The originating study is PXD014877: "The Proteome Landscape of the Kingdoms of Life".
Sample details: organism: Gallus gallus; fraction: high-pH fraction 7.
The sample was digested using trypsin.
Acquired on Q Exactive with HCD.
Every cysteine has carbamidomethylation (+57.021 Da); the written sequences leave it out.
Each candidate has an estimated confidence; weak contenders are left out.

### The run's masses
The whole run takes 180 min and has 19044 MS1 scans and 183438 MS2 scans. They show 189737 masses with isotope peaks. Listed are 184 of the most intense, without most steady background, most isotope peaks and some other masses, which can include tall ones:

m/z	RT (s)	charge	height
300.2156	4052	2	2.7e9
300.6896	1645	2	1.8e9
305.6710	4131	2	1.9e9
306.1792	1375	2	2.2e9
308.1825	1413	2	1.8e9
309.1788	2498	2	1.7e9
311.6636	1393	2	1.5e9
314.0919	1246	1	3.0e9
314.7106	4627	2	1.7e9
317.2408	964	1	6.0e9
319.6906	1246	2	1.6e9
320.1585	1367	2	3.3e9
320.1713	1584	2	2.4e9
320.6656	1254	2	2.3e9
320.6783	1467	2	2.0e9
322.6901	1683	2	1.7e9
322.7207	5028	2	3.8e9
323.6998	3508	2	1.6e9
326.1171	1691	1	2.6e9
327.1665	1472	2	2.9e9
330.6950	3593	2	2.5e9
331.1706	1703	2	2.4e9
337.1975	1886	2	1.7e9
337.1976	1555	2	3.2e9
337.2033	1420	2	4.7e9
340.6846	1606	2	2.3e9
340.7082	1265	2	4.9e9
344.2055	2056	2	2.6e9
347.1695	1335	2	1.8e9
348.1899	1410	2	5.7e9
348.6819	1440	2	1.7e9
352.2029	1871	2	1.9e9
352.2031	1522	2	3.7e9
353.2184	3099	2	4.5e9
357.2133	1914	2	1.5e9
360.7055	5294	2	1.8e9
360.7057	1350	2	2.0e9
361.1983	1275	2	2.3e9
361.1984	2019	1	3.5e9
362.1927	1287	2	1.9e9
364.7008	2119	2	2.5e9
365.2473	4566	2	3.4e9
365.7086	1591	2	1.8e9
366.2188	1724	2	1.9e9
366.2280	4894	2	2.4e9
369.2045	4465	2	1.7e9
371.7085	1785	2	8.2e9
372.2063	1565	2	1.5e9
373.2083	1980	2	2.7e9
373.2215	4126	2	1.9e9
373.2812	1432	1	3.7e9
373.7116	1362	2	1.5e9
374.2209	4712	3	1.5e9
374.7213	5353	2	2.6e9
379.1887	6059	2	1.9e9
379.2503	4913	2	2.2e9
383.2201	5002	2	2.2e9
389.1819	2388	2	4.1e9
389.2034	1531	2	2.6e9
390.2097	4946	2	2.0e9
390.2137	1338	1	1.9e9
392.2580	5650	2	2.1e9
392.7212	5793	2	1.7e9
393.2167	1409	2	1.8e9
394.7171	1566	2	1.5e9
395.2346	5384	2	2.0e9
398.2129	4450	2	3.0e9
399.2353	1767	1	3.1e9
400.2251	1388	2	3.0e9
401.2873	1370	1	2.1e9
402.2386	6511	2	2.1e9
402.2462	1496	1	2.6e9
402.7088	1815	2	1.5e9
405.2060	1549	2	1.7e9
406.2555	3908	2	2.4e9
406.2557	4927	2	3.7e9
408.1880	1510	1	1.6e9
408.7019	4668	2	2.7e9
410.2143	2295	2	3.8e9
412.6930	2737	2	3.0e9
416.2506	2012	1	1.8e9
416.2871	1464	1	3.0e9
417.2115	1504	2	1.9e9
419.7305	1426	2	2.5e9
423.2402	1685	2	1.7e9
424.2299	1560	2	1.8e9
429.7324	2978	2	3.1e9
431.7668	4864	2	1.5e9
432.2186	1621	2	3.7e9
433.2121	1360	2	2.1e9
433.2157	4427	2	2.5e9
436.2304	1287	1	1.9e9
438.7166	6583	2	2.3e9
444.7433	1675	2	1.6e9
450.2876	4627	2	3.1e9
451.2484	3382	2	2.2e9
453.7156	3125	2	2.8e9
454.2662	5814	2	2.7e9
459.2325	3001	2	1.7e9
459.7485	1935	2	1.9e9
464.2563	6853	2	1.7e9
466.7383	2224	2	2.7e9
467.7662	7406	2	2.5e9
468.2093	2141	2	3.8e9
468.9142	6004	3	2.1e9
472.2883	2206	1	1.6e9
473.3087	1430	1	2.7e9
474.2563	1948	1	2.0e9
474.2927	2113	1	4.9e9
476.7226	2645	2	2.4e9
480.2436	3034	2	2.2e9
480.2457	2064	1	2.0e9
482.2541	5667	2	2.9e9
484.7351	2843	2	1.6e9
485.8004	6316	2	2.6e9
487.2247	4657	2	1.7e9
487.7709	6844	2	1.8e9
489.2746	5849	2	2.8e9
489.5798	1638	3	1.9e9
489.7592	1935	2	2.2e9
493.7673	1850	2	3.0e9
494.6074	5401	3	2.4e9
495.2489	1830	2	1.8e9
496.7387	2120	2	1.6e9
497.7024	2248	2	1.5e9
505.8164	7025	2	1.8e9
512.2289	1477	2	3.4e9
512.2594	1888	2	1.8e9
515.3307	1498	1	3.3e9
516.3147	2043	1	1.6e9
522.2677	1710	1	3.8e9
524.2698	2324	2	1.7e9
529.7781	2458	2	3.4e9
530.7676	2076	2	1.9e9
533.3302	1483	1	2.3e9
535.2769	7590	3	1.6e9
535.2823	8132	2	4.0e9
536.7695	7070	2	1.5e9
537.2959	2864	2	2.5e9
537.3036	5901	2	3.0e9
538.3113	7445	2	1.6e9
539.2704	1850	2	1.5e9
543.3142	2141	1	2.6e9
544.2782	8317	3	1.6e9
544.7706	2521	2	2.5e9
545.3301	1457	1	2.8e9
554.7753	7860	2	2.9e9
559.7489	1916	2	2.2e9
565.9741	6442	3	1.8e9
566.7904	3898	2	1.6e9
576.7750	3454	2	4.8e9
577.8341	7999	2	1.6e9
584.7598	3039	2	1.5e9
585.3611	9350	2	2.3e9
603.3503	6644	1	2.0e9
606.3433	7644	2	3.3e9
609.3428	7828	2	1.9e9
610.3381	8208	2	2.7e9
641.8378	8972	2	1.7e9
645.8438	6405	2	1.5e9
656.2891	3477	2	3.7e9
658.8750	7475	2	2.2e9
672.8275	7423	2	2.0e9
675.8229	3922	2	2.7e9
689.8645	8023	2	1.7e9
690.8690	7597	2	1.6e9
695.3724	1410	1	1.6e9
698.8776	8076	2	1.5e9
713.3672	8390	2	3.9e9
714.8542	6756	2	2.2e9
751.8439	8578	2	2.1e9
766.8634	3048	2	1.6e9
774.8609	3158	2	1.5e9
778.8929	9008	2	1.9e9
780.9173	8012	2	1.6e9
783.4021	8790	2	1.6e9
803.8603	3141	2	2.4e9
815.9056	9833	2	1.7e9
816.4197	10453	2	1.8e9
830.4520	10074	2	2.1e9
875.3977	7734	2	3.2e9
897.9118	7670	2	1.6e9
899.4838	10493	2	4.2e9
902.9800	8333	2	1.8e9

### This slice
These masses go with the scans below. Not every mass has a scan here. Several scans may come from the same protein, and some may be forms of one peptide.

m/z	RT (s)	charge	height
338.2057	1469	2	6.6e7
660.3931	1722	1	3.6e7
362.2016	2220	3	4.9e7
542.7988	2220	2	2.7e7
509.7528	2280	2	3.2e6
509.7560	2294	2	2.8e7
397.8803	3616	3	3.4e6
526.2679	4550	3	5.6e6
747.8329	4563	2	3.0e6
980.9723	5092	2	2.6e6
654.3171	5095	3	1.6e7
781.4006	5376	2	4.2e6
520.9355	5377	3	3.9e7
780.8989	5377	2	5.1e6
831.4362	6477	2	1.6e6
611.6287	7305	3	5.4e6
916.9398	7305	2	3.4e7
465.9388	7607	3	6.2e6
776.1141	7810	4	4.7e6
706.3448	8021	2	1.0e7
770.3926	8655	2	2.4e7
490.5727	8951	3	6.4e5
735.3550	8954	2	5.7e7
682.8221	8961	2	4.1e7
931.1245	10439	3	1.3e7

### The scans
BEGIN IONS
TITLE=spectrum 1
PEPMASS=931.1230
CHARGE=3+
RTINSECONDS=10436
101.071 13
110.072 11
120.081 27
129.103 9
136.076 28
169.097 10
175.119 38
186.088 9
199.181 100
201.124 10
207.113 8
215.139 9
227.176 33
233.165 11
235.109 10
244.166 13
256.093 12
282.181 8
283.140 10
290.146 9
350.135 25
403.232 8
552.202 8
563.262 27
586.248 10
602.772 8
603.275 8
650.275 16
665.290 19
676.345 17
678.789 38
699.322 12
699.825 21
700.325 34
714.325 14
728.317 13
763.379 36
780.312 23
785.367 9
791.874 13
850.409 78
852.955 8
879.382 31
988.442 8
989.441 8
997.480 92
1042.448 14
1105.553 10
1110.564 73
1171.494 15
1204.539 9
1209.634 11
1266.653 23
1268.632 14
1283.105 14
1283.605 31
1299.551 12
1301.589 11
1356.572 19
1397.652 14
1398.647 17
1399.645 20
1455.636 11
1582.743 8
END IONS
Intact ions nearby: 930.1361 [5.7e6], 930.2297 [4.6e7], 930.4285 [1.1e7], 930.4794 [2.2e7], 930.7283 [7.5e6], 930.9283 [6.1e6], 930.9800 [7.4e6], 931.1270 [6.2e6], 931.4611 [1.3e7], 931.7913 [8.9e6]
Assignments:
101.071: immonium Q
110.072: immonium H
120.081: immonium F
136.076: immonium Y
175.119: y1
186.088: internal-QG
199.181: a2
201.124: internal-SL
207.113: internal-FS-28
227.176: b2
235.109: internal-FS
290.146: y2
403.232: y3
552.202: internal-PDDSH
563.262: y4
665.290: internal-PDDSHL
676.345: y5
763.379: y6
791.874: b14^2
850.409: y7
997.480: y8
1105.553: b10
1110.564: y9
1209.634: y10
1266.653: y11
1283.105: y22^2
1283.605: y22^2 13C
1397.652: b12
1398.647: b12 13C
1399.645: b12 13C2
1582.743: b14
Best match: IIPDDSHLDVYEQGVLFSSLCLDR
Certainty: 0.99
From: Presequence protease, mitochondrial (PITRM1, A0A8V0XRX1)

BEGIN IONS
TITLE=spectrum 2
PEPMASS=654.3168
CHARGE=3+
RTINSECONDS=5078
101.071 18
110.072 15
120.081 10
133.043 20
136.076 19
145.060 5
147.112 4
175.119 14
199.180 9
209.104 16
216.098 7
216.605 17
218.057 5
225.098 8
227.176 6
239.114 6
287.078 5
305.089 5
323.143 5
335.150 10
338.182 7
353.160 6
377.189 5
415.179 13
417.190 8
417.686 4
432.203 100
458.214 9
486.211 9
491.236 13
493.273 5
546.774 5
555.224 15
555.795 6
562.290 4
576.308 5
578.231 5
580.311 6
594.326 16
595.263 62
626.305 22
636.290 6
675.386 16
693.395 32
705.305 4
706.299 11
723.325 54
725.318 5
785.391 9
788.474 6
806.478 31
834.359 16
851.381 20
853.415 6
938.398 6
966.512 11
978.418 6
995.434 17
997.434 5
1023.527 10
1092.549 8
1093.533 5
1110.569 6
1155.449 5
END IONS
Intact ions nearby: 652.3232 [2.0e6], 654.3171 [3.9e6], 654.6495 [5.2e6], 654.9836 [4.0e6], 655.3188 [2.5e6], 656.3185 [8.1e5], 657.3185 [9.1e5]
Assignments:
101.071: immonium Q
110.072: immonium H
133.043: immonium C(cam)
136.076: immonium Y
145.060: internal-GS
175.119: y1
199.180: a2
216.098: internal-SQ
216.605: y3^2
218.057: internal-CG
227.176: b2
239.114: internal-HT
335.150: y2
338.182: internal-HTV
415.179: y3-17
417.686: y6-17^2
432.203: y3
493.273: b4
546.774: b10-18^2
555.795: b10^2
576.308: b5-18
578.231: y9^2
594.326: b5
595.263: y4
675.386: b6-18
693.395: b6
706.299: y5-17
723.325: y5
788.474: b7-18
806.478: b7
834.359: y6-17
851.381: y6
938.398: y7
966.512: b8
978.418: y8-17
995.434: y8
1023.527: b9
1092.549: b10-18
1110.569: b10
1155.449: y9
Best match: ILEHTVLCGSQQYPCR
Certainty: 0.99
From: Presequence protease, mitochondrial (PITRM1, A0A8V0XRX1)

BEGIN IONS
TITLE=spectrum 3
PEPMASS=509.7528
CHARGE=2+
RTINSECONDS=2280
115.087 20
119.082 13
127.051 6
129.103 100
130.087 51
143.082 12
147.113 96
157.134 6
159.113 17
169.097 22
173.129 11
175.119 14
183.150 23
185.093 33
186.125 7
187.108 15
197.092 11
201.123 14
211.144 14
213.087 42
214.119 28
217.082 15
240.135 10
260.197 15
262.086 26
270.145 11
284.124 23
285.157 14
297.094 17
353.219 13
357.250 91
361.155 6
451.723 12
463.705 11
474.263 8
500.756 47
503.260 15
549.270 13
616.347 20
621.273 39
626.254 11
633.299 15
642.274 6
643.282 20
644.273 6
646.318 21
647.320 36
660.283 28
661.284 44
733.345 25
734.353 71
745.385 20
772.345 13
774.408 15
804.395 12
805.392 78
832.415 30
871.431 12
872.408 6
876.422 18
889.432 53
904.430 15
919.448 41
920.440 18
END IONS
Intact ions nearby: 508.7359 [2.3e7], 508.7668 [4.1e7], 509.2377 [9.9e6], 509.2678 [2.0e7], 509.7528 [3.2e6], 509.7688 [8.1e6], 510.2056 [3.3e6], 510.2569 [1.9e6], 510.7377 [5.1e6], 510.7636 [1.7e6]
Assignments:
129.103: y1-18
130.087: y1-17
147.113: y1
186.125: a2
197.092: b2-17
214.119: b2
285.157: b3
500.756: prec-18^2
621.273: y5
734.353: y6
805.392: y7
872.408: b8
919.448: y8
Best match: VNALSEEEK
Certainty: 0.90
From: Presequence protease, mitochondrial (PITRM1, A0A8V0XRX1)

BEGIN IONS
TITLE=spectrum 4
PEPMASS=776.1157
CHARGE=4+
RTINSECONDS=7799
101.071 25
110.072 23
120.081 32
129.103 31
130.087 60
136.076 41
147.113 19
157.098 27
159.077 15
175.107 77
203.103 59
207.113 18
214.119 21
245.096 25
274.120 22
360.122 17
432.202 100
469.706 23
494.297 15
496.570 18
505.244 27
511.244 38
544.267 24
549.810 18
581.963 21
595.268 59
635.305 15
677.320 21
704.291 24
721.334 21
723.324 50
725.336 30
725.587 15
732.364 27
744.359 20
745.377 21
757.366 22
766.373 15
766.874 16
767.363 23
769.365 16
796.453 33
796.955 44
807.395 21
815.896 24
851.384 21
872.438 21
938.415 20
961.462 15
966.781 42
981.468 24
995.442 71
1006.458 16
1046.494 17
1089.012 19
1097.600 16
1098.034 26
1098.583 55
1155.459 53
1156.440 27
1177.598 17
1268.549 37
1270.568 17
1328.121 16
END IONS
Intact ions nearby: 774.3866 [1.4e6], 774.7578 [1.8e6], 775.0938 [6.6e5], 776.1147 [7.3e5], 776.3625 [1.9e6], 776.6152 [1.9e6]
Assignments:
101.071: immonium Q
110.072: immonium H
129.103: internal-GV-28
136.076: immonium Y
157.098: internal-GV
159.077: internal-TG
175.107: a2
203.103: b2
245.096: internal-PM[Oxidation]
274.120: internal-LC
360.122: internal-PM[Oxidation]D
432.202: y3
469.706: y7^2
595.268: y4
723.324: y5
725.336: y25^4
725.587: y25^4 13C
732.364: y18^3
851.384: y6
938.415: y7
966.781: y25^3
995.442: y8
1089.012: y18-18^2
1098.034: y18^2
1155.459: y9
1268.549: y10
Best match: TTPM[Oxidation]DSTGVPHILEHTVLCGSQQYPCR at M+1
Certainty: 0.90
From: Presequence protease, mitochondrial (PITRM1, A0A8V0XRX1)

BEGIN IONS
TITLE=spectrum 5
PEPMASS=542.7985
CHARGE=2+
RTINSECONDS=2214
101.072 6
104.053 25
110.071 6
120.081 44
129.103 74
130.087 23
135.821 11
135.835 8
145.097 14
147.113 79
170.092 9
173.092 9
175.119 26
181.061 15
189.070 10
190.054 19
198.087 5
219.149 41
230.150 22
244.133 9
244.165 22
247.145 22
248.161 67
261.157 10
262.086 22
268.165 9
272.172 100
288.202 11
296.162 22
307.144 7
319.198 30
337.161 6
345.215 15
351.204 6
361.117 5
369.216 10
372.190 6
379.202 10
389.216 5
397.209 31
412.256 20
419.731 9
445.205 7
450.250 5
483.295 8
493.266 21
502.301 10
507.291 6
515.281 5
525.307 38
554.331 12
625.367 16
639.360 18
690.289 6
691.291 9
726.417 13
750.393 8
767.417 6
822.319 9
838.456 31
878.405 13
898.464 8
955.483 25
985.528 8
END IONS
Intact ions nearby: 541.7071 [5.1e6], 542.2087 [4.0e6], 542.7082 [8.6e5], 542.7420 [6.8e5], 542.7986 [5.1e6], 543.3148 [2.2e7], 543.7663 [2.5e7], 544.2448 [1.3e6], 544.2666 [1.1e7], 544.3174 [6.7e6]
Assignments:
101.072: immonium Q
110.071: immonium H
120.081: immonium F
129.103: y1-18
130.087: y1-17
147.113: y1
219.149: a2
244.133: y2-17
247.145: b2
261.157: y2
337.161: internal-AQH
372.190: y3-17
389.216: y3
419.731: y7^2
450.250: internal-AQHL
493.266: y8^2
502.301: y4
639.360: y5
750.393: y6-17
767.417: y6
838.456: y7
985.528: y8
Best match: VFAQHLQNK
Certainty: 0.99
From: Presequence protease, mitochondrial (PITRM1, A0A8V0XRX1)

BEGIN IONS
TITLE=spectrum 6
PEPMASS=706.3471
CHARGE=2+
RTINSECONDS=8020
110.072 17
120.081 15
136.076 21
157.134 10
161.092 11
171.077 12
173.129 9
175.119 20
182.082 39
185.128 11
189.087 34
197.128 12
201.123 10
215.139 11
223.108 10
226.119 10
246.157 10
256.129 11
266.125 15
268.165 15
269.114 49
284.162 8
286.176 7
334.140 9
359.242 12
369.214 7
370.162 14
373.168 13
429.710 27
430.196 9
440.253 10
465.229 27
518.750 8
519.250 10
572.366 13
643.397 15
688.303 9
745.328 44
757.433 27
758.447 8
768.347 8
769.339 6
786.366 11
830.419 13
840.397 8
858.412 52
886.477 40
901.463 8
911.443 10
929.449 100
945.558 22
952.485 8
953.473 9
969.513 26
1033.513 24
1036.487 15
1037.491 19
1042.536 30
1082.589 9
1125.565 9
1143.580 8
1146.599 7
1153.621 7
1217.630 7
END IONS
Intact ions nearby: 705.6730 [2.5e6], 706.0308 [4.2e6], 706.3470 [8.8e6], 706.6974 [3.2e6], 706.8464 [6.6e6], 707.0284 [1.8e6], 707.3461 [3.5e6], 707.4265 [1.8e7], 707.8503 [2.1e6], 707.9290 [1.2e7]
Assignments:
110.072: immonium H
120.081: immonium F
136.076: immonium Y
157.134: internal-LA-28
161.092: internal-ST-28
171.077: internal-ST-18
182.082: y1
185.128: internal-LA
189.087: internal-ST
197.128: internal-LT-18
215.139: internal-LT
266.125: b2
268.165: internal-ALT-18
269.114: y2
286.176: internal-ALT
370.162: y3
373.168: b7^2
429.710: b8^2
465.229: b9^2
688.303: b6
745.328: b7
830.419: a8
840.397: b8-18
858.412: b8
911.443: b9-18
929.449: b9
1042.536: b10
1125.565: b11-18
1143.580: b11
Best match: HQSTSFGLALTSY
Certainty: 0.99
From: Presequence protease, mitochondrial (PITRM1, A0A8V0XRX1)

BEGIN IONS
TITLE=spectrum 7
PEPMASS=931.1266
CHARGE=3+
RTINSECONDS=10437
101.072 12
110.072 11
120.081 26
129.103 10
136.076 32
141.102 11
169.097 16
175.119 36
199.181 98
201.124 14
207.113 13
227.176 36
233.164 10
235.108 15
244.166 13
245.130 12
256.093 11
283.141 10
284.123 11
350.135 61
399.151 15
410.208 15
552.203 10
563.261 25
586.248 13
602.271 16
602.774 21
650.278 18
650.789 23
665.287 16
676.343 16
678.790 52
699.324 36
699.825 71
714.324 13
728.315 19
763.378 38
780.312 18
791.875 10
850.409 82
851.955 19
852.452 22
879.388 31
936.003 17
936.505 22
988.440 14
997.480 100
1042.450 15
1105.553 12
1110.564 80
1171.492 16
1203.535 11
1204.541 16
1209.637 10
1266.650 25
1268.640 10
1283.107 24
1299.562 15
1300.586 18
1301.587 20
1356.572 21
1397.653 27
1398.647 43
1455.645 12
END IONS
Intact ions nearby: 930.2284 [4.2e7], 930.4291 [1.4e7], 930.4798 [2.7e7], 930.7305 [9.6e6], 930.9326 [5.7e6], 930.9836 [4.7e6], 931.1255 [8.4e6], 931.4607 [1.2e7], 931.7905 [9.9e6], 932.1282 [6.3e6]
The same precursor as scan 1 and at about the same time. The peaks in common include scan 1's y5, y6, y7, y8, y9, y10, y11 and y22^2.
Assignments:
101.072: immonium Q
110.072: immonium H
120.081: immonium F
136.076: immonium Y
175.119: y1
199.181: a2
201.124: internal-SL
207.113: internal-FS-28
227.176: b2
235.108: internal-FS
552.203: internal-PDDSH
563.261: y4
665.287: internal-PDDSHL
676.343: y5
763.378: y6
791.875: b14^2
850.409: y7
997.480: y8
1105.553: b10
1110.564: y9
1209.637: y10
1266.650: y11
1283.107: y22^2
1397.653: b12
1398.647: b12 13C
Best match: IIPDDSHLDVYEQGVLFSSLCLDR
Certainty: 0.99
From: Presequence protease, mitochondrial (PITRM1, A0A8V0XRX1)

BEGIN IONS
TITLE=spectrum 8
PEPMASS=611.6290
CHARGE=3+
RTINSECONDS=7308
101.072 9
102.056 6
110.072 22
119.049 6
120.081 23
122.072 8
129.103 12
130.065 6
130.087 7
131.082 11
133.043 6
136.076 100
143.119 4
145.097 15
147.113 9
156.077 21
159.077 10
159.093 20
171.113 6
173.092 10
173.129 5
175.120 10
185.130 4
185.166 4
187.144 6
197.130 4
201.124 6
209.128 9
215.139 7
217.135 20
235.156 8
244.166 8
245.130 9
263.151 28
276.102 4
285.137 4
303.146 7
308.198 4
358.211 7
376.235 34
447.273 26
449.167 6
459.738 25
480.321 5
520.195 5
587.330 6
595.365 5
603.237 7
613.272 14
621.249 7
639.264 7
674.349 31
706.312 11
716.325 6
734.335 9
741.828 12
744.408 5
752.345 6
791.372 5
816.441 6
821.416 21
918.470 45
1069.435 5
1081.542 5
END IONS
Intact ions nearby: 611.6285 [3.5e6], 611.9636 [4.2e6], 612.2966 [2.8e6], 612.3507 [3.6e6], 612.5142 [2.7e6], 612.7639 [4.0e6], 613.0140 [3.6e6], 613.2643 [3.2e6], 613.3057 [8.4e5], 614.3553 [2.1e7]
Assignments:
101.072: immonium Q
120.081: immonium F
129.103: y1-18
130.087: y1-17
131.082: internal-AS-28
136.076: immonium Y
145.097: a2
147.113: y1
159.077: internal-AS
173.092: b2
187.144: internal-TL-28
197.130: internal-TL-18
215.139: internal-TL
217.135: internal-PF-28
244.166: y2
245.130: internal-PF
358.211: y3
459.738: y8^2
621.249: b6-18
639.264: b6
674.349: y6
734.335: b7-18
752.345: b7
821.416: y7
918.470: y8
1081.542: y9
Best match: TASDYTLYPFSTQNPK
Certainty: 0.95
From: Presequence protease, mitochondrial (PITRM1, A0A8V0XRX1)

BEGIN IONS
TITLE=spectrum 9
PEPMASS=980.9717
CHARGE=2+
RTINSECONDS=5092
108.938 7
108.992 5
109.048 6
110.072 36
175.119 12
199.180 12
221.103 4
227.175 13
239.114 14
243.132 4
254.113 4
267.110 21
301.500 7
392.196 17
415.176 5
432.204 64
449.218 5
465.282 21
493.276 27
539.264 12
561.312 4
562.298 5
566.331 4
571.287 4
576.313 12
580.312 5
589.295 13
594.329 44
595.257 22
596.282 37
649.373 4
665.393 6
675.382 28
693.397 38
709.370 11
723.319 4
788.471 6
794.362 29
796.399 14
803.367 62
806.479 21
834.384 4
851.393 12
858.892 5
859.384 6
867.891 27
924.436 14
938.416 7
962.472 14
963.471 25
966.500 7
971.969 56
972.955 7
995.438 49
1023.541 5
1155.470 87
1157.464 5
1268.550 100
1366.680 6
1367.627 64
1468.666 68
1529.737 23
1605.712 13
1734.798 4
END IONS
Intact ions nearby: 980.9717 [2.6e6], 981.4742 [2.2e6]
The same neutral mass as scan 2, at another charge and at about the same time. Shared peaks include that scan's y1, y3, y4, y5, y6, y7, y8 and y9.
Assignments:
110.072: immonium H
175.119: y1
199.180: a2
221.103: internal-HT-18
227.175: b2
239.114: internal-HT
243.132: internal-LE
267.110: internal-EH
415.176: y3-17
432.204: y3
465.282: a4
493.276: b4
566.331: a5
576.313: b5-18
594.329: b5
595.257: y4
675.382: b6-18
693.397: b6
723.319: y5
788.471: b7-18
794.362: y13-18^2
803.367: y13^2
806.479: b7
851.393: y6
858.892: y14-18^2
859.384: y14-17^2
867.891: y14^2
924.436: y15^2
938.416: y7
966.500: b8
971.969: prec-18^2
995.438: y8
1023.541: b9
1155.470: y9
1268.550: y10
1366.680: b12
1367.627: y11
1468.666: y12
1529.737: b13
1605.712: y13
1734.798: y14
Best match: ILEHTVLCGSQQYPCR
Certainty: 0.99
From: Presequence protease, mitochondrial (PITRM1, A0A8V0XRX1)

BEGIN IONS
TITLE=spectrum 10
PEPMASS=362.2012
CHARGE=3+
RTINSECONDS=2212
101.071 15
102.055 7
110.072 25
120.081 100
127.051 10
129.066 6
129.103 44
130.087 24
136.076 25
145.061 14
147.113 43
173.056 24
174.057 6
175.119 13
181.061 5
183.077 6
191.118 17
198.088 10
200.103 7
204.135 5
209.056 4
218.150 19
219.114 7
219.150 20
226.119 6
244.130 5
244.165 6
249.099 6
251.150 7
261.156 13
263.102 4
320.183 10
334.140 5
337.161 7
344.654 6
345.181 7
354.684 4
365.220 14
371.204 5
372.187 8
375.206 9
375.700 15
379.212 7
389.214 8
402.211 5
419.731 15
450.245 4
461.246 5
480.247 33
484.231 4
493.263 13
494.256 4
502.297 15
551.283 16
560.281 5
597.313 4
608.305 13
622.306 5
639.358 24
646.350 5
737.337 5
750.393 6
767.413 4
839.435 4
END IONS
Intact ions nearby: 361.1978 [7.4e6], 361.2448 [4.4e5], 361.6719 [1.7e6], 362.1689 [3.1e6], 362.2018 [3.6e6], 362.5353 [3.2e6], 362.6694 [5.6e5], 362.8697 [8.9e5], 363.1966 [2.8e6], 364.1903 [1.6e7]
The same neutral mass as scan 5, at another charge and at about the same time. Shared peaks include scan 5's y1, y2, y3, y4, y5, y6, y7^2 and y8^2.
Assignments:
101.071: immonium Q
110.072: immonium H
120.081: immonium F
129.103: y1-18
130.087: y1-17
147.113: y1
191.118: internal-FA-28
200.103: internal-AQ
219.114: internal-FA
219.150: a2
244.130: y2-17
251.150: internal-HL
261.156: y2
320.183: y5^2
337.161: internal-AQH
371.204: y3-18
372.187: y3-17
375.700: y6-17^2
379.212: internal-QHL
389.214: y3
419.731: y7^2
450.245: internal-AQHL
484.231: internal-FAQH
493.263: y8^2
502.297: y4
639.358: y5
750.393: y6-17
767.413: y6
Best match: VFAQHLQNK
Certainty: 0.99
From: Presequence protease, mitochondrial (PITRM1, A0A8V0XRX1)

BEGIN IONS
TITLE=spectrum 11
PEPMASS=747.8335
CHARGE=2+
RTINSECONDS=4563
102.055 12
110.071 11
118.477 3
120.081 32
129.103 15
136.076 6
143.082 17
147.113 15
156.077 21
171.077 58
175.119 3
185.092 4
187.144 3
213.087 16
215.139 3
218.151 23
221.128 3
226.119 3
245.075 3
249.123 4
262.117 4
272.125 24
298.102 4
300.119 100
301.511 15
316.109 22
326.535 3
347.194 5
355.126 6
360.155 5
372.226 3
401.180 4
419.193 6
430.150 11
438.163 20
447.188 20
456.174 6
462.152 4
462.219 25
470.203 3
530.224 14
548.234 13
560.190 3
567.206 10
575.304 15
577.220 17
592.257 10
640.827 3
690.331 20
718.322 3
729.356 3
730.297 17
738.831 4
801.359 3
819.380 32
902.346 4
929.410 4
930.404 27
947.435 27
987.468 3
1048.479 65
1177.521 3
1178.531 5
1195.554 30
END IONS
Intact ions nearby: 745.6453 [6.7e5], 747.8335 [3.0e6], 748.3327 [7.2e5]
Assignments:
102.055: immonium E
120.081: immonium F
129.103: y1-18
143.082: a2
147.113: y1
171.077: b2
218.151: y2
221.128: internal-FT-28
245.075: internal-ED
249.123: internal-FT
272.125: a3
300.119: b3
347.194: y3
419.193: a4
447.188: b4
462.219: y4
530.224: b5-18
548.234: b5
575.304: y5
690.331: y6
738.831: prec-18^2
801.359: y7-18
819.380: y7
902.346: b8-18
930.404: y8-17
947.435: y8
1048.479: y9
1178.531: y10-17
1195.554: y10
Best match: [Delta:H(2)C(2)]-SGEFTQEDIDEAK
Certainty: 0.90
From: Presequence protease, mitochondrial (PITRM1, A0A8V0XRX1)

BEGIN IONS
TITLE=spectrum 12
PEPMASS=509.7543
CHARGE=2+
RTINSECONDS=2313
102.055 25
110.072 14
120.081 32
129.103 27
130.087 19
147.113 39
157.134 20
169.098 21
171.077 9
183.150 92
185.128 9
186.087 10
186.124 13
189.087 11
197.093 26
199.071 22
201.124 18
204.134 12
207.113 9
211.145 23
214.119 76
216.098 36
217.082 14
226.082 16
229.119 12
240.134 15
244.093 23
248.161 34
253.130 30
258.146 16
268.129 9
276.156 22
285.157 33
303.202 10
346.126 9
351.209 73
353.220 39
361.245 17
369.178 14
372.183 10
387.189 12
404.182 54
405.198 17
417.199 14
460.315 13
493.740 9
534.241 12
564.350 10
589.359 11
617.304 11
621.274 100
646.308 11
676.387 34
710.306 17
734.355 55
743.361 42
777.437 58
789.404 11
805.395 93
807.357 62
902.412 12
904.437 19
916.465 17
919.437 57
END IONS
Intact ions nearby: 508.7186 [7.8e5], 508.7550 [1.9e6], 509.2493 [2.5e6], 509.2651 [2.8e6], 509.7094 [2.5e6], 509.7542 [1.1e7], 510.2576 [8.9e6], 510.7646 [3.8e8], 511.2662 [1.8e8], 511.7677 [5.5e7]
The same precursor as scan 3. The peaks in common include that scan's b2, b3, y1, y5, y6, y7 and y8.
Assignments:
102.055: immonium E
129.103: y1-18
130.087: y1-17
147.113: y1
186.124: a2
197.093: b2-17
214.119: b2
258.146: y2-18
268.129: b3-17
276.156: y2
285.157: b3
346.126: internal-SEE
387.189: y3-18
405.198: y3
534.241: y4
621.274: y5
734.355: y6
743.361: b7
805.395: y7
902.412: y8-17
919.437: y8
Best match: VNALSEEEK
Certainty: 0.99
From: Presequence protease, mitochondrial (PITRM1, A0A8V0XRX1)

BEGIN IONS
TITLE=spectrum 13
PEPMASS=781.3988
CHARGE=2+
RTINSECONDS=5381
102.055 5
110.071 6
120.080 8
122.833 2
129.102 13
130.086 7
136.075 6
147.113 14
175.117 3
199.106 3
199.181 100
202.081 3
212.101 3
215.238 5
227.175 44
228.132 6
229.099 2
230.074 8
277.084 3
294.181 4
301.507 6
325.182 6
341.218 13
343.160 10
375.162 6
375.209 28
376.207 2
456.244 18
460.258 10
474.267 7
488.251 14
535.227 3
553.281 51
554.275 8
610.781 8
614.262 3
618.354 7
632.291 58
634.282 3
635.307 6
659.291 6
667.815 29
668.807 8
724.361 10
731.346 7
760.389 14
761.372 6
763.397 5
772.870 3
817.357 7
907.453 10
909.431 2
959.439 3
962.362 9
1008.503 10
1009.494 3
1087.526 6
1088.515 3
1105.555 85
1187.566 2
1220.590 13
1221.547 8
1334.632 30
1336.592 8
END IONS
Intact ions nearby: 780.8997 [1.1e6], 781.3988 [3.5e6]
Assignments:
120.080: immonium F
129.102: y1-18
130.086: y1-17
147.113: y1
199.106: internal-PT
199.181: a2
227.175: b2
229.099: internal-PM
341.218: b3
343.160: internal-IND
375.209: y3
456.244: b4
535.227: y4
553.281: y9^2
632.291: y5
659.291: y11-17^2
667.815: y11^2
724.361: y12^2
760.389: y6
907.453: y7
1008.503: y8
1087.526: y9-18
1088.515: y9-17
1105.555: y9
1220.590: y10
1334.632: y11
Best match: LINDPTFKPCPMK at M+1
Certainty: 0.99
From: Presequence protease, mitochondrial (PITRM1, A0A8V0XRX1)

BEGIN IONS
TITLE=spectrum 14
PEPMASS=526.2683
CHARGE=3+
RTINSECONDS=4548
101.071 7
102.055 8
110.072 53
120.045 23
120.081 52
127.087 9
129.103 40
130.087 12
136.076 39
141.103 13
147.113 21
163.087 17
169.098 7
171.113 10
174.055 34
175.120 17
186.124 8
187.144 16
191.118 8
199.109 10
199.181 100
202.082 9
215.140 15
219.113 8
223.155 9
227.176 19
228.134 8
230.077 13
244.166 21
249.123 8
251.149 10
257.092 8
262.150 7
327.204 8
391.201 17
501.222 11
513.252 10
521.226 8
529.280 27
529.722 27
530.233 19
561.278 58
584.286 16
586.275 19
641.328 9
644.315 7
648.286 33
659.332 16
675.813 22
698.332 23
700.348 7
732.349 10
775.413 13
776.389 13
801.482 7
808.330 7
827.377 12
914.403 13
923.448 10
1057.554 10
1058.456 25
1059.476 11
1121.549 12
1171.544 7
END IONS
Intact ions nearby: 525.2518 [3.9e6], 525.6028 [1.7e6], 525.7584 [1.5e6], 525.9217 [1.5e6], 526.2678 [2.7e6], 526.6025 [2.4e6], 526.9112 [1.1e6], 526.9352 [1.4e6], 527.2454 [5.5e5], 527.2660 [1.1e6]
Assignments:
120.081: immonium F
129.103: y1-18
130.087: y1-17
147.113: y1
199.181: a2
227.176: b2
327.204: y3-64
391.201: y3
529.280: y9-64^2
561.278: y9^2
584.286: y5-64
648.286: y5
675.813: y11^2
732.349: y12^2
923.448: y7
1057.554: y9-64
1121.549: y9
Best match: LINDPTFKPCPM[Oxidation]K
Certainty: 0.99
From: Presequence protease, mitochondrial (PITRM1, A0A8V0XRX1)

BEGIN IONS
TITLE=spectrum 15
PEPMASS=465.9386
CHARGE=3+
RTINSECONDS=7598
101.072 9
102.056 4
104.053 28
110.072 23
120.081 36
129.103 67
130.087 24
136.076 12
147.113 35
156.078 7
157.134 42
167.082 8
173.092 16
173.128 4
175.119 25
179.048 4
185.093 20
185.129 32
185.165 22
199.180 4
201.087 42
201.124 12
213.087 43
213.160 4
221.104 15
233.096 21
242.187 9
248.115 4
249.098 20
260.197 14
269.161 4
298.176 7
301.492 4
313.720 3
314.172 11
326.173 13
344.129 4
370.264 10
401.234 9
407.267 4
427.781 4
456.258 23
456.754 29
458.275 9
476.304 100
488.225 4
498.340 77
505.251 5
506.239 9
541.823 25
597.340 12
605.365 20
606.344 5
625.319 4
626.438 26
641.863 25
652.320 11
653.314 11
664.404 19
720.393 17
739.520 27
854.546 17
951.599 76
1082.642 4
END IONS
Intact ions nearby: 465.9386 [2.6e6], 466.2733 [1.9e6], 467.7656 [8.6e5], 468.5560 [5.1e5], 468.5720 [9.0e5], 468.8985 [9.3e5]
Assignments:
102.056: immonium E
104.053: immonium M
157.134: a2
173.092: internal-AE-28
175.119: y1
185.093: internal-PD-28
185.129: b2
201.087: internal-AE
213.087: internal-PD
242.187: internal-IK
313.720: y5^2
314.172: b3
326.173: internal-PDI
344.129: internal-MPD
370.264: y6^2
427.781: y7^2
476.304: y8^2
498.340: y4
541.823: y9^2
597.340: y10-18^2
606.344: y10^2
626.438: y5
641.863: y11^2
664.404: internal-PDIKPI
739.520: y6
854.546: y7
951.599: y8
1082.642: y9
Best match: IAEMPDIKPILR
Certainty: 0.99
From: Presequence protease, mitochondrial (PITRM1, A0A8V0XRX1)

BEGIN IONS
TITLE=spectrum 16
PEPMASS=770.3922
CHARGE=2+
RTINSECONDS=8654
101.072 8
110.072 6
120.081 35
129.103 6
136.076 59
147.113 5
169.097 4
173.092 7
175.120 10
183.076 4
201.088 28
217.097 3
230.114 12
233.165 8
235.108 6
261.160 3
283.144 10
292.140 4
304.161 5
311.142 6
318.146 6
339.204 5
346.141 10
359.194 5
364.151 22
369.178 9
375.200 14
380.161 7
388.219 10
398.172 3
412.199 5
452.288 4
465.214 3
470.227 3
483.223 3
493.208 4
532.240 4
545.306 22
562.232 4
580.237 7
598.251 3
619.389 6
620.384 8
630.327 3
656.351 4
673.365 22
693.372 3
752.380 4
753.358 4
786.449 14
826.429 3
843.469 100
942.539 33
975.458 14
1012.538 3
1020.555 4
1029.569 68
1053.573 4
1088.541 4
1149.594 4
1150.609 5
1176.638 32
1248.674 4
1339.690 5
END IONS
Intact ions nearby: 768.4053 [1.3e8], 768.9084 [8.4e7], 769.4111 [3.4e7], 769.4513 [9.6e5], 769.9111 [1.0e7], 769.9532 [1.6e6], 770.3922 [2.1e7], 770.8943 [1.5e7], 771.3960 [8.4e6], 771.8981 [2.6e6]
Assignments:
101.072: immonium Q
120.081: immonium F
136.076: immonium Y
173.092: a2
175.120: y1
183.076: b2-18
201.088: b2
235.108: internal-AY
283.144: internal-YF-28
304.161: y2
311.142: internal-YF
346.141: b3-18
364.151: b3
375.200: y3
380.161: internal-YFS-18
398.172: internal-YFS
493.208: b4-18
545.306: y5
580.237: b5-18
598.251: b5
673.365: y6
786.449: y7
843.469: y8
942.539: y9
1012.538: y10-17
1029.569: y10
1176.638: y11
Best match: EAYFSVGLQGIAER
Certainty: 0.99
From: Presequence protease, mitochondrial (PITRM1, A0A8V0XRX1)

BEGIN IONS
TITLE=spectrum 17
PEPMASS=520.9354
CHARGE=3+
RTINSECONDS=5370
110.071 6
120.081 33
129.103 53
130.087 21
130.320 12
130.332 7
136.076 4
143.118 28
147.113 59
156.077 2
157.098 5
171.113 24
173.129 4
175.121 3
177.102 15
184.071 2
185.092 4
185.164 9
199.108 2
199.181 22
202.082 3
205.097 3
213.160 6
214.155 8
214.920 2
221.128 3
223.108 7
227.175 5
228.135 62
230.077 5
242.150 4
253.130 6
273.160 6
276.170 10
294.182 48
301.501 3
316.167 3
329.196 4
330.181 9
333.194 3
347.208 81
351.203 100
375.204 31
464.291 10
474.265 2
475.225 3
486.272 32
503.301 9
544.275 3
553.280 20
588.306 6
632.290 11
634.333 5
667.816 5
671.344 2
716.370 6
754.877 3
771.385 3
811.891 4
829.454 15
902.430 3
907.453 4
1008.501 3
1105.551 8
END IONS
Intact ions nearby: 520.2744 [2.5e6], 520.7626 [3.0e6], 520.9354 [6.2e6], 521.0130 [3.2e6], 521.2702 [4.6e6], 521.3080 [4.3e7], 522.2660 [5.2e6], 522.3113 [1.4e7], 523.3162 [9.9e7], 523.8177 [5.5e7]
Compared with scan 14, the neutral mass is about 16.00 Da lighter. The peaks in common include that scan's b2 and y1. Shifted by that mass, divided by the ion's charge: scan 14's y3 to 375.204, y5 to 632.290, y7 to 907.453, y9 to 1105.551, y9^2 to 553.280.
Assignments:
120.081: immonium F
129.103: y1-18
130.087: y1-17
147.113: y1
199.181: a2
227.175: b2
375.204: y3
544.275: y9-18^2
553.280: y9^2
632.290: y5
667.816: y11^2
907.453: y7
1008.501: y8
1105.551: y9
Best match: LINDPTFKPCPMK
Certainty: 0.99
From: Presequence protease, mitochondrial (PITRM1, A0A8V0XRX1)

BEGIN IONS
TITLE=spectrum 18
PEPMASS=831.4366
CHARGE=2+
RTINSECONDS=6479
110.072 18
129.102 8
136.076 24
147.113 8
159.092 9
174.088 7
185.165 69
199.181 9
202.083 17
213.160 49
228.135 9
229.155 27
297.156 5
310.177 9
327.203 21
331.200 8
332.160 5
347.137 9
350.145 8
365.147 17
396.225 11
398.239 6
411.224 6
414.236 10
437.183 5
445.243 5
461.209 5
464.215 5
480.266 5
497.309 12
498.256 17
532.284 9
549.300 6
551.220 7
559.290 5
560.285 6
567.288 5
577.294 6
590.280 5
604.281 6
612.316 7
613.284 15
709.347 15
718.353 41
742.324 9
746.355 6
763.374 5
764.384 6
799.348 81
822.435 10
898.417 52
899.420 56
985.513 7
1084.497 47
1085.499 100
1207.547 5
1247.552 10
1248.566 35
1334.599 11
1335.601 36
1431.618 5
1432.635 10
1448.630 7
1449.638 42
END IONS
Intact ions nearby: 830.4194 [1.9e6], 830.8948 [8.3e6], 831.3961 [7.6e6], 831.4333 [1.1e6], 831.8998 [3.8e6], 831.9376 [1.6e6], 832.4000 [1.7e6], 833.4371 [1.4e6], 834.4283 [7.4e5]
Assignments:
110.072: immonium H
136.076: immonium Y
199.181: a2
229.155: y2
567.288: y6
612.316: y12^2
709.347: y14-18^2
718.353: y14^2
985.513: y10
Best match: LLPDHTYGVVSGGHPL
Certainty: 0.65
From: Presequence protease, mitochondrial (PITRM1, A0A8V0XRX1), if the peptide is right

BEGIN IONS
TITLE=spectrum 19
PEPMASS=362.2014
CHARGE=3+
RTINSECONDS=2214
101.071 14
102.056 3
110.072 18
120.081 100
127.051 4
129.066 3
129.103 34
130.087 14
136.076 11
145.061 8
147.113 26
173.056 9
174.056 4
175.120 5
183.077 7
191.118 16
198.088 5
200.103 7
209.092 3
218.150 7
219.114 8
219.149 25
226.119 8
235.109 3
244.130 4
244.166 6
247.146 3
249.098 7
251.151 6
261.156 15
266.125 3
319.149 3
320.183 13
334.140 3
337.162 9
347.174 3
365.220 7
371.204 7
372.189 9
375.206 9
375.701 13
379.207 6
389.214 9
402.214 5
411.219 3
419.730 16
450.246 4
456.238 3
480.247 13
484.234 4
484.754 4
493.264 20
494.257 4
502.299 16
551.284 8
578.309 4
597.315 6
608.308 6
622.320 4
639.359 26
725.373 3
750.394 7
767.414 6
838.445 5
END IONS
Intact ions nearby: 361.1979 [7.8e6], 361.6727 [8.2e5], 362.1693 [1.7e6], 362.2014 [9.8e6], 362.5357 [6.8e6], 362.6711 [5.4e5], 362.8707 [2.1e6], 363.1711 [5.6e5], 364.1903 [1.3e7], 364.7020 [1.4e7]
Same neutral mass as scan 5, at another charge and at about the same time. Recurring here: scan 5's y2, y3, y4, y5, y6, y7, y7^2 and y8^2.
Assignments:
101.071: immonium Q
110.072: immonium H
120.081: immonium F
129.103: y1-18
130.087: y1-17
147.113: y1
191.118: internal-FA-28
200.103: internal-AQ
219.114: internal-FA
219.149: a2
244.130: y2-17
247.146: b2
251.151: internal-HL
261.156: y2
266.125: internal-QH
320.183: y5^2
337.162: internal-AQH
347.174: internal-FAQ
371.204: y3-18
372.189: y3-17
375.701: y6-17^2
379.207: internal-QHL
389.214: y3
411.219: y7-17^2
419.730: y7^2
450.246: internal-AQHL
484.234: internal-FAQH
484.754: y8-17^2
493.264: y8^2
502.299: y4
639.359: y5
750.394: y6-17
767.414: y6
838.445: y7
Best match: VFAQHLQNK
Certainty: 0.99
From: Presequence protease, mitochondrial (PITRM1, A0A8V0XRX1)

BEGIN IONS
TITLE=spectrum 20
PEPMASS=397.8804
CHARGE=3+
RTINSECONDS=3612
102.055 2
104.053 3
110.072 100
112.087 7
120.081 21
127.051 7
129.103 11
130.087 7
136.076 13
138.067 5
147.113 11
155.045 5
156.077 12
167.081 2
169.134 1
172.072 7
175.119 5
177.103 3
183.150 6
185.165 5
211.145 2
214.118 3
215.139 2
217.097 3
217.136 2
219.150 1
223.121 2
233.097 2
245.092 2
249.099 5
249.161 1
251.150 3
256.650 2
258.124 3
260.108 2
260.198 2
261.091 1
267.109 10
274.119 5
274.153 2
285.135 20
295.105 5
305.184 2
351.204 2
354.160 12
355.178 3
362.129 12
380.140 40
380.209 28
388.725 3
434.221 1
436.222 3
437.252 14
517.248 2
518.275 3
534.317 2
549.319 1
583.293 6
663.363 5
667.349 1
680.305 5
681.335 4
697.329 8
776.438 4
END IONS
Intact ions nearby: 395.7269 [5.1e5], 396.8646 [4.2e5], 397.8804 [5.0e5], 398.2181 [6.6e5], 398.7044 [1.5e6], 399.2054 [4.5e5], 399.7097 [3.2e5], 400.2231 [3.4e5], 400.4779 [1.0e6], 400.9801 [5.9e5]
Assignments:
102.055: immonium E
110.072: immonium H
120.081: immonium F
129.103: y1-18
130.087: y1-17
147.113: y1
155.045: b2-17
172.072: b2
183.150: internal-PL-28
211.145: internal-PL
249.099: internal-EH-18
251.150: internal-HL
260.198: y2
267.109: internal-EH
380.209: y6-17^2
388.725: y6^2
437.252: y7^2
534.317: y4
663.363: y5
776.438: y6
Best match: GNFPLEHHLK
Certainty: 0.99
From: Presequence protease, mitochondrial (PITRM1, A0A8V0XRX1)

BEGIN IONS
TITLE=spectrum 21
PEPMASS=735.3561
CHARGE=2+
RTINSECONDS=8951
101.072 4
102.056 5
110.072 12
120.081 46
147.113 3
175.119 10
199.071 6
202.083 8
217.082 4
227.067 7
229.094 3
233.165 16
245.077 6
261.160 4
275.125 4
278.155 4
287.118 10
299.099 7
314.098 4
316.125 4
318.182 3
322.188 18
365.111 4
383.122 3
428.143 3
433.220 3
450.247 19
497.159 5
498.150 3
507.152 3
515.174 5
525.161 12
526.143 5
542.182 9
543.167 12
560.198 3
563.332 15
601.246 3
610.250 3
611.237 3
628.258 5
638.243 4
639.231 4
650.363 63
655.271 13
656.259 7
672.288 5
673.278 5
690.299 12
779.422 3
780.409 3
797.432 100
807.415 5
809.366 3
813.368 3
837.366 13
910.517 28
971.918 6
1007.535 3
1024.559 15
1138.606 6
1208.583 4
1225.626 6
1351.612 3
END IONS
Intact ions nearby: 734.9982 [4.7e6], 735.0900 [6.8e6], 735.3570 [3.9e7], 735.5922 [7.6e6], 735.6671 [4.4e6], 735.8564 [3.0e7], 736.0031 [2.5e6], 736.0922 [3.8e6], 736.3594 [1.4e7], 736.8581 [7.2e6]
Assignments:
101.072: immonium Q
102.056: a1
120.081: immonium F
175.119: y1
202.083: internal-SN
217.082: a2
227.067: b2-18
229.094: internal-NN
233.165: internal-LF-28
245.077: b2
261.160: internal-LF
314.098: b3-18
316.125: internal-SNN
322.188: y2
428.143: b4-18
433.220: y3-17
450.247: y3
542.182: b5-18
543.167: b5-17
560.198: b5
563.332: y4
650.363: y5
655.271: b6-18
656.259: b6-17
673.278: b6
779.422: y6-18
780.409: y6-17
797.432: y6
910.517: y7
1007.535: y8-17
1024.559: y8
1138.606: y9
1225.626: y10
Best match: EDSNNLFSLQFR
Certainty: 0.99
From: Presequence protease, mitochondrial (PITRM1, A0A8V0XRX1)

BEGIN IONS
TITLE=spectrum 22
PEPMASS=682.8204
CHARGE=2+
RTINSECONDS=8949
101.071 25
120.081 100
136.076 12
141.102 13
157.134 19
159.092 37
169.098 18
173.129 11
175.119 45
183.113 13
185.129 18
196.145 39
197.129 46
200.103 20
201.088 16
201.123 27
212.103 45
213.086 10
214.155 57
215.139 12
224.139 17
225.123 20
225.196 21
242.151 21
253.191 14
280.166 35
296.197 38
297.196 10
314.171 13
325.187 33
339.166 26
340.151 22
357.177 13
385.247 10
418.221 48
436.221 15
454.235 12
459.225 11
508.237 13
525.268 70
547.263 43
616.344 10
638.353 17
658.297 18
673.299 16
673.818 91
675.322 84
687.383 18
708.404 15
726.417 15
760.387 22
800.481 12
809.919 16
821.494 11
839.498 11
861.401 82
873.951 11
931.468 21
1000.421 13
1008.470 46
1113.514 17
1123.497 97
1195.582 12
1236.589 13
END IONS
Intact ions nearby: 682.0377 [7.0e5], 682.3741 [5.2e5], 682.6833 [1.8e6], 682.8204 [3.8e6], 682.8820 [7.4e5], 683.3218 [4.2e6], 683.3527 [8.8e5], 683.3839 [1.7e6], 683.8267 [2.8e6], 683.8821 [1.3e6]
Assignments:
101.071: a1
120.081: immonium F
159.092: immonium W
175.119: y1
214.155: a2
224.139: b2-18
225.123: b2-17
242.151: b2
339.166: b3-18
340.151: b3-17
357.177: b3
418.221: y3
547.263: y4
658.297: y5-17
673.299: b5-17
673.818: prec-18^2
675.322: y5
861.401: y6
1008.470: y7
1123.497: y8
1236.589: y9
Best match: QLDFWQEGWR
Certainty: 0.99
From: Presequence protease, mitochondrial (PITRM1, A0A8V0XRX1)

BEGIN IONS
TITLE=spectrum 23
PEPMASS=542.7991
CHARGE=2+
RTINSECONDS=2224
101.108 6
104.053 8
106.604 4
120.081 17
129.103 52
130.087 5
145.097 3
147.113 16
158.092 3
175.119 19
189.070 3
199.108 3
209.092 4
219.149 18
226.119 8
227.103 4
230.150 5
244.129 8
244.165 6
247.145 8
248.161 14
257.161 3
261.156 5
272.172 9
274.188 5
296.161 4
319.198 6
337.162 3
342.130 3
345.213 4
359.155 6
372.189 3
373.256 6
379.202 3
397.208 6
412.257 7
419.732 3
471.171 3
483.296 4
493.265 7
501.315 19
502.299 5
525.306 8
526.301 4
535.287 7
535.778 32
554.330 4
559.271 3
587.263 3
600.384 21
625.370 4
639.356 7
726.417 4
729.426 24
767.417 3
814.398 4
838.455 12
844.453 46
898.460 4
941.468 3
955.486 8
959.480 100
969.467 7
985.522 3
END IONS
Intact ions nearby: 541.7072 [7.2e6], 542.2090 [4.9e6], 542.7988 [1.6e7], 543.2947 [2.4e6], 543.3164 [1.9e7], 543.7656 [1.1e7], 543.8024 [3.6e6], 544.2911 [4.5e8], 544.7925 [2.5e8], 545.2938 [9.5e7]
Same precursor as scan 5 and at about the same time. The peaks in common include that scan's y2, y4, y5, y6, y7, y7^2, y8 and y8^2.
Assignments:
101.108: immonium K
120.081: immonium F
129.103: y1-18
130.087: y1-17
147.113: y1
219.149: a2
244.129: y2-17
247.145: b2
261.156: y2
372.189: y3-17
419.732: y7^2
493.265: y8^2
502.299: y4
639.356: y5
767.417: y6
838.455: y7
985.522: y8
Best match: VFAQHLQNK
Certainty: 0.99
From: Presequence protease, mitochondrial (PITRM1, A0A8V0XRX1)

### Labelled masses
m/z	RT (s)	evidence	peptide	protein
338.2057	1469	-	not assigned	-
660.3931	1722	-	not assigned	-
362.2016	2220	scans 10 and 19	VFAQHLQNK	PITRM1
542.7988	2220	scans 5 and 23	VFAQHLQNK	PITRM1
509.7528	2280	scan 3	VNALSEEEK	PITRM1
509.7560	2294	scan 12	VNALSEEEK	PITRM1
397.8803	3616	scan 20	GNFPLEHHLK	PITRM1
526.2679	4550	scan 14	LINDPTFKPCPM[Oxidation]K	PITRM1
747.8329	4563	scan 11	[Delta:H(2)C(2)]-SGEFTQEDIDEAK	PITRM1
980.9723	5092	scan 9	ILEHTVLCGSQQYPCR	PITRM1
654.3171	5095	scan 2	ILEHTVLCGSQQYPCR	PITRM1
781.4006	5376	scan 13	LINDPTFKPCPMK at M+1	PITRM1
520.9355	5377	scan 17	LINDPTFKPCPMK	PITRM1
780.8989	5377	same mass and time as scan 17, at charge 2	LINDPTFKPCPMK	PITRM1
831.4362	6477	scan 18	LLPDHTYGVVSGGHPL (uncertain)	PITRM1, if the peptide is right
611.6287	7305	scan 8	TASDYTLYPFSTQNPK	PITRM1
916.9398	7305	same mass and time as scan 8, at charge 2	TASDYTLYPFSTQNPK	PITRM1
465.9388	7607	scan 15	IAEMPDIKPILR	PITRM1
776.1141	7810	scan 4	TTPM[Oxidation]DSTGVPHILEHTVLCGSQQYPCR at M+1	PITRM1
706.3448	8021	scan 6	HQSTSFGLALTSY	PITRM1
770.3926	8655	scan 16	EAYFSVGLQGIAER	PITRM1
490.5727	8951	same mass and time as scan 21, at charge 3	EDSNNLFSLQFR	PITRM1
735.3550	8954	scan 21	EDSNNLFSLQFR	PITRM1
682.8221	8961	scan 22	QLDFWQEGWR	PITRM1
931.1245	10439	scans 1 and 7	IIPDDSHLDVYEQGVLFSSLCLDR	PITRM1

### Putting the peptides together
- Scans 1, 2, 3, 4, 5, 6, 7, 8, 9, 10, 11, 12, 13, 14, 15, 16, 17, 19, 20, 21, 22 and 23: 14 peptides of Presequence protease, mitochondrial (PITRM1, A0A8V0XRX1). These scans cover residues 79-117, 136-151, 171-180, 213-221, 266-275, 383-396, 435-447, 523-531, 649-672, 749-760, 838-850 and 940-952 of its 1033 residues. Scan 18 may belong here too.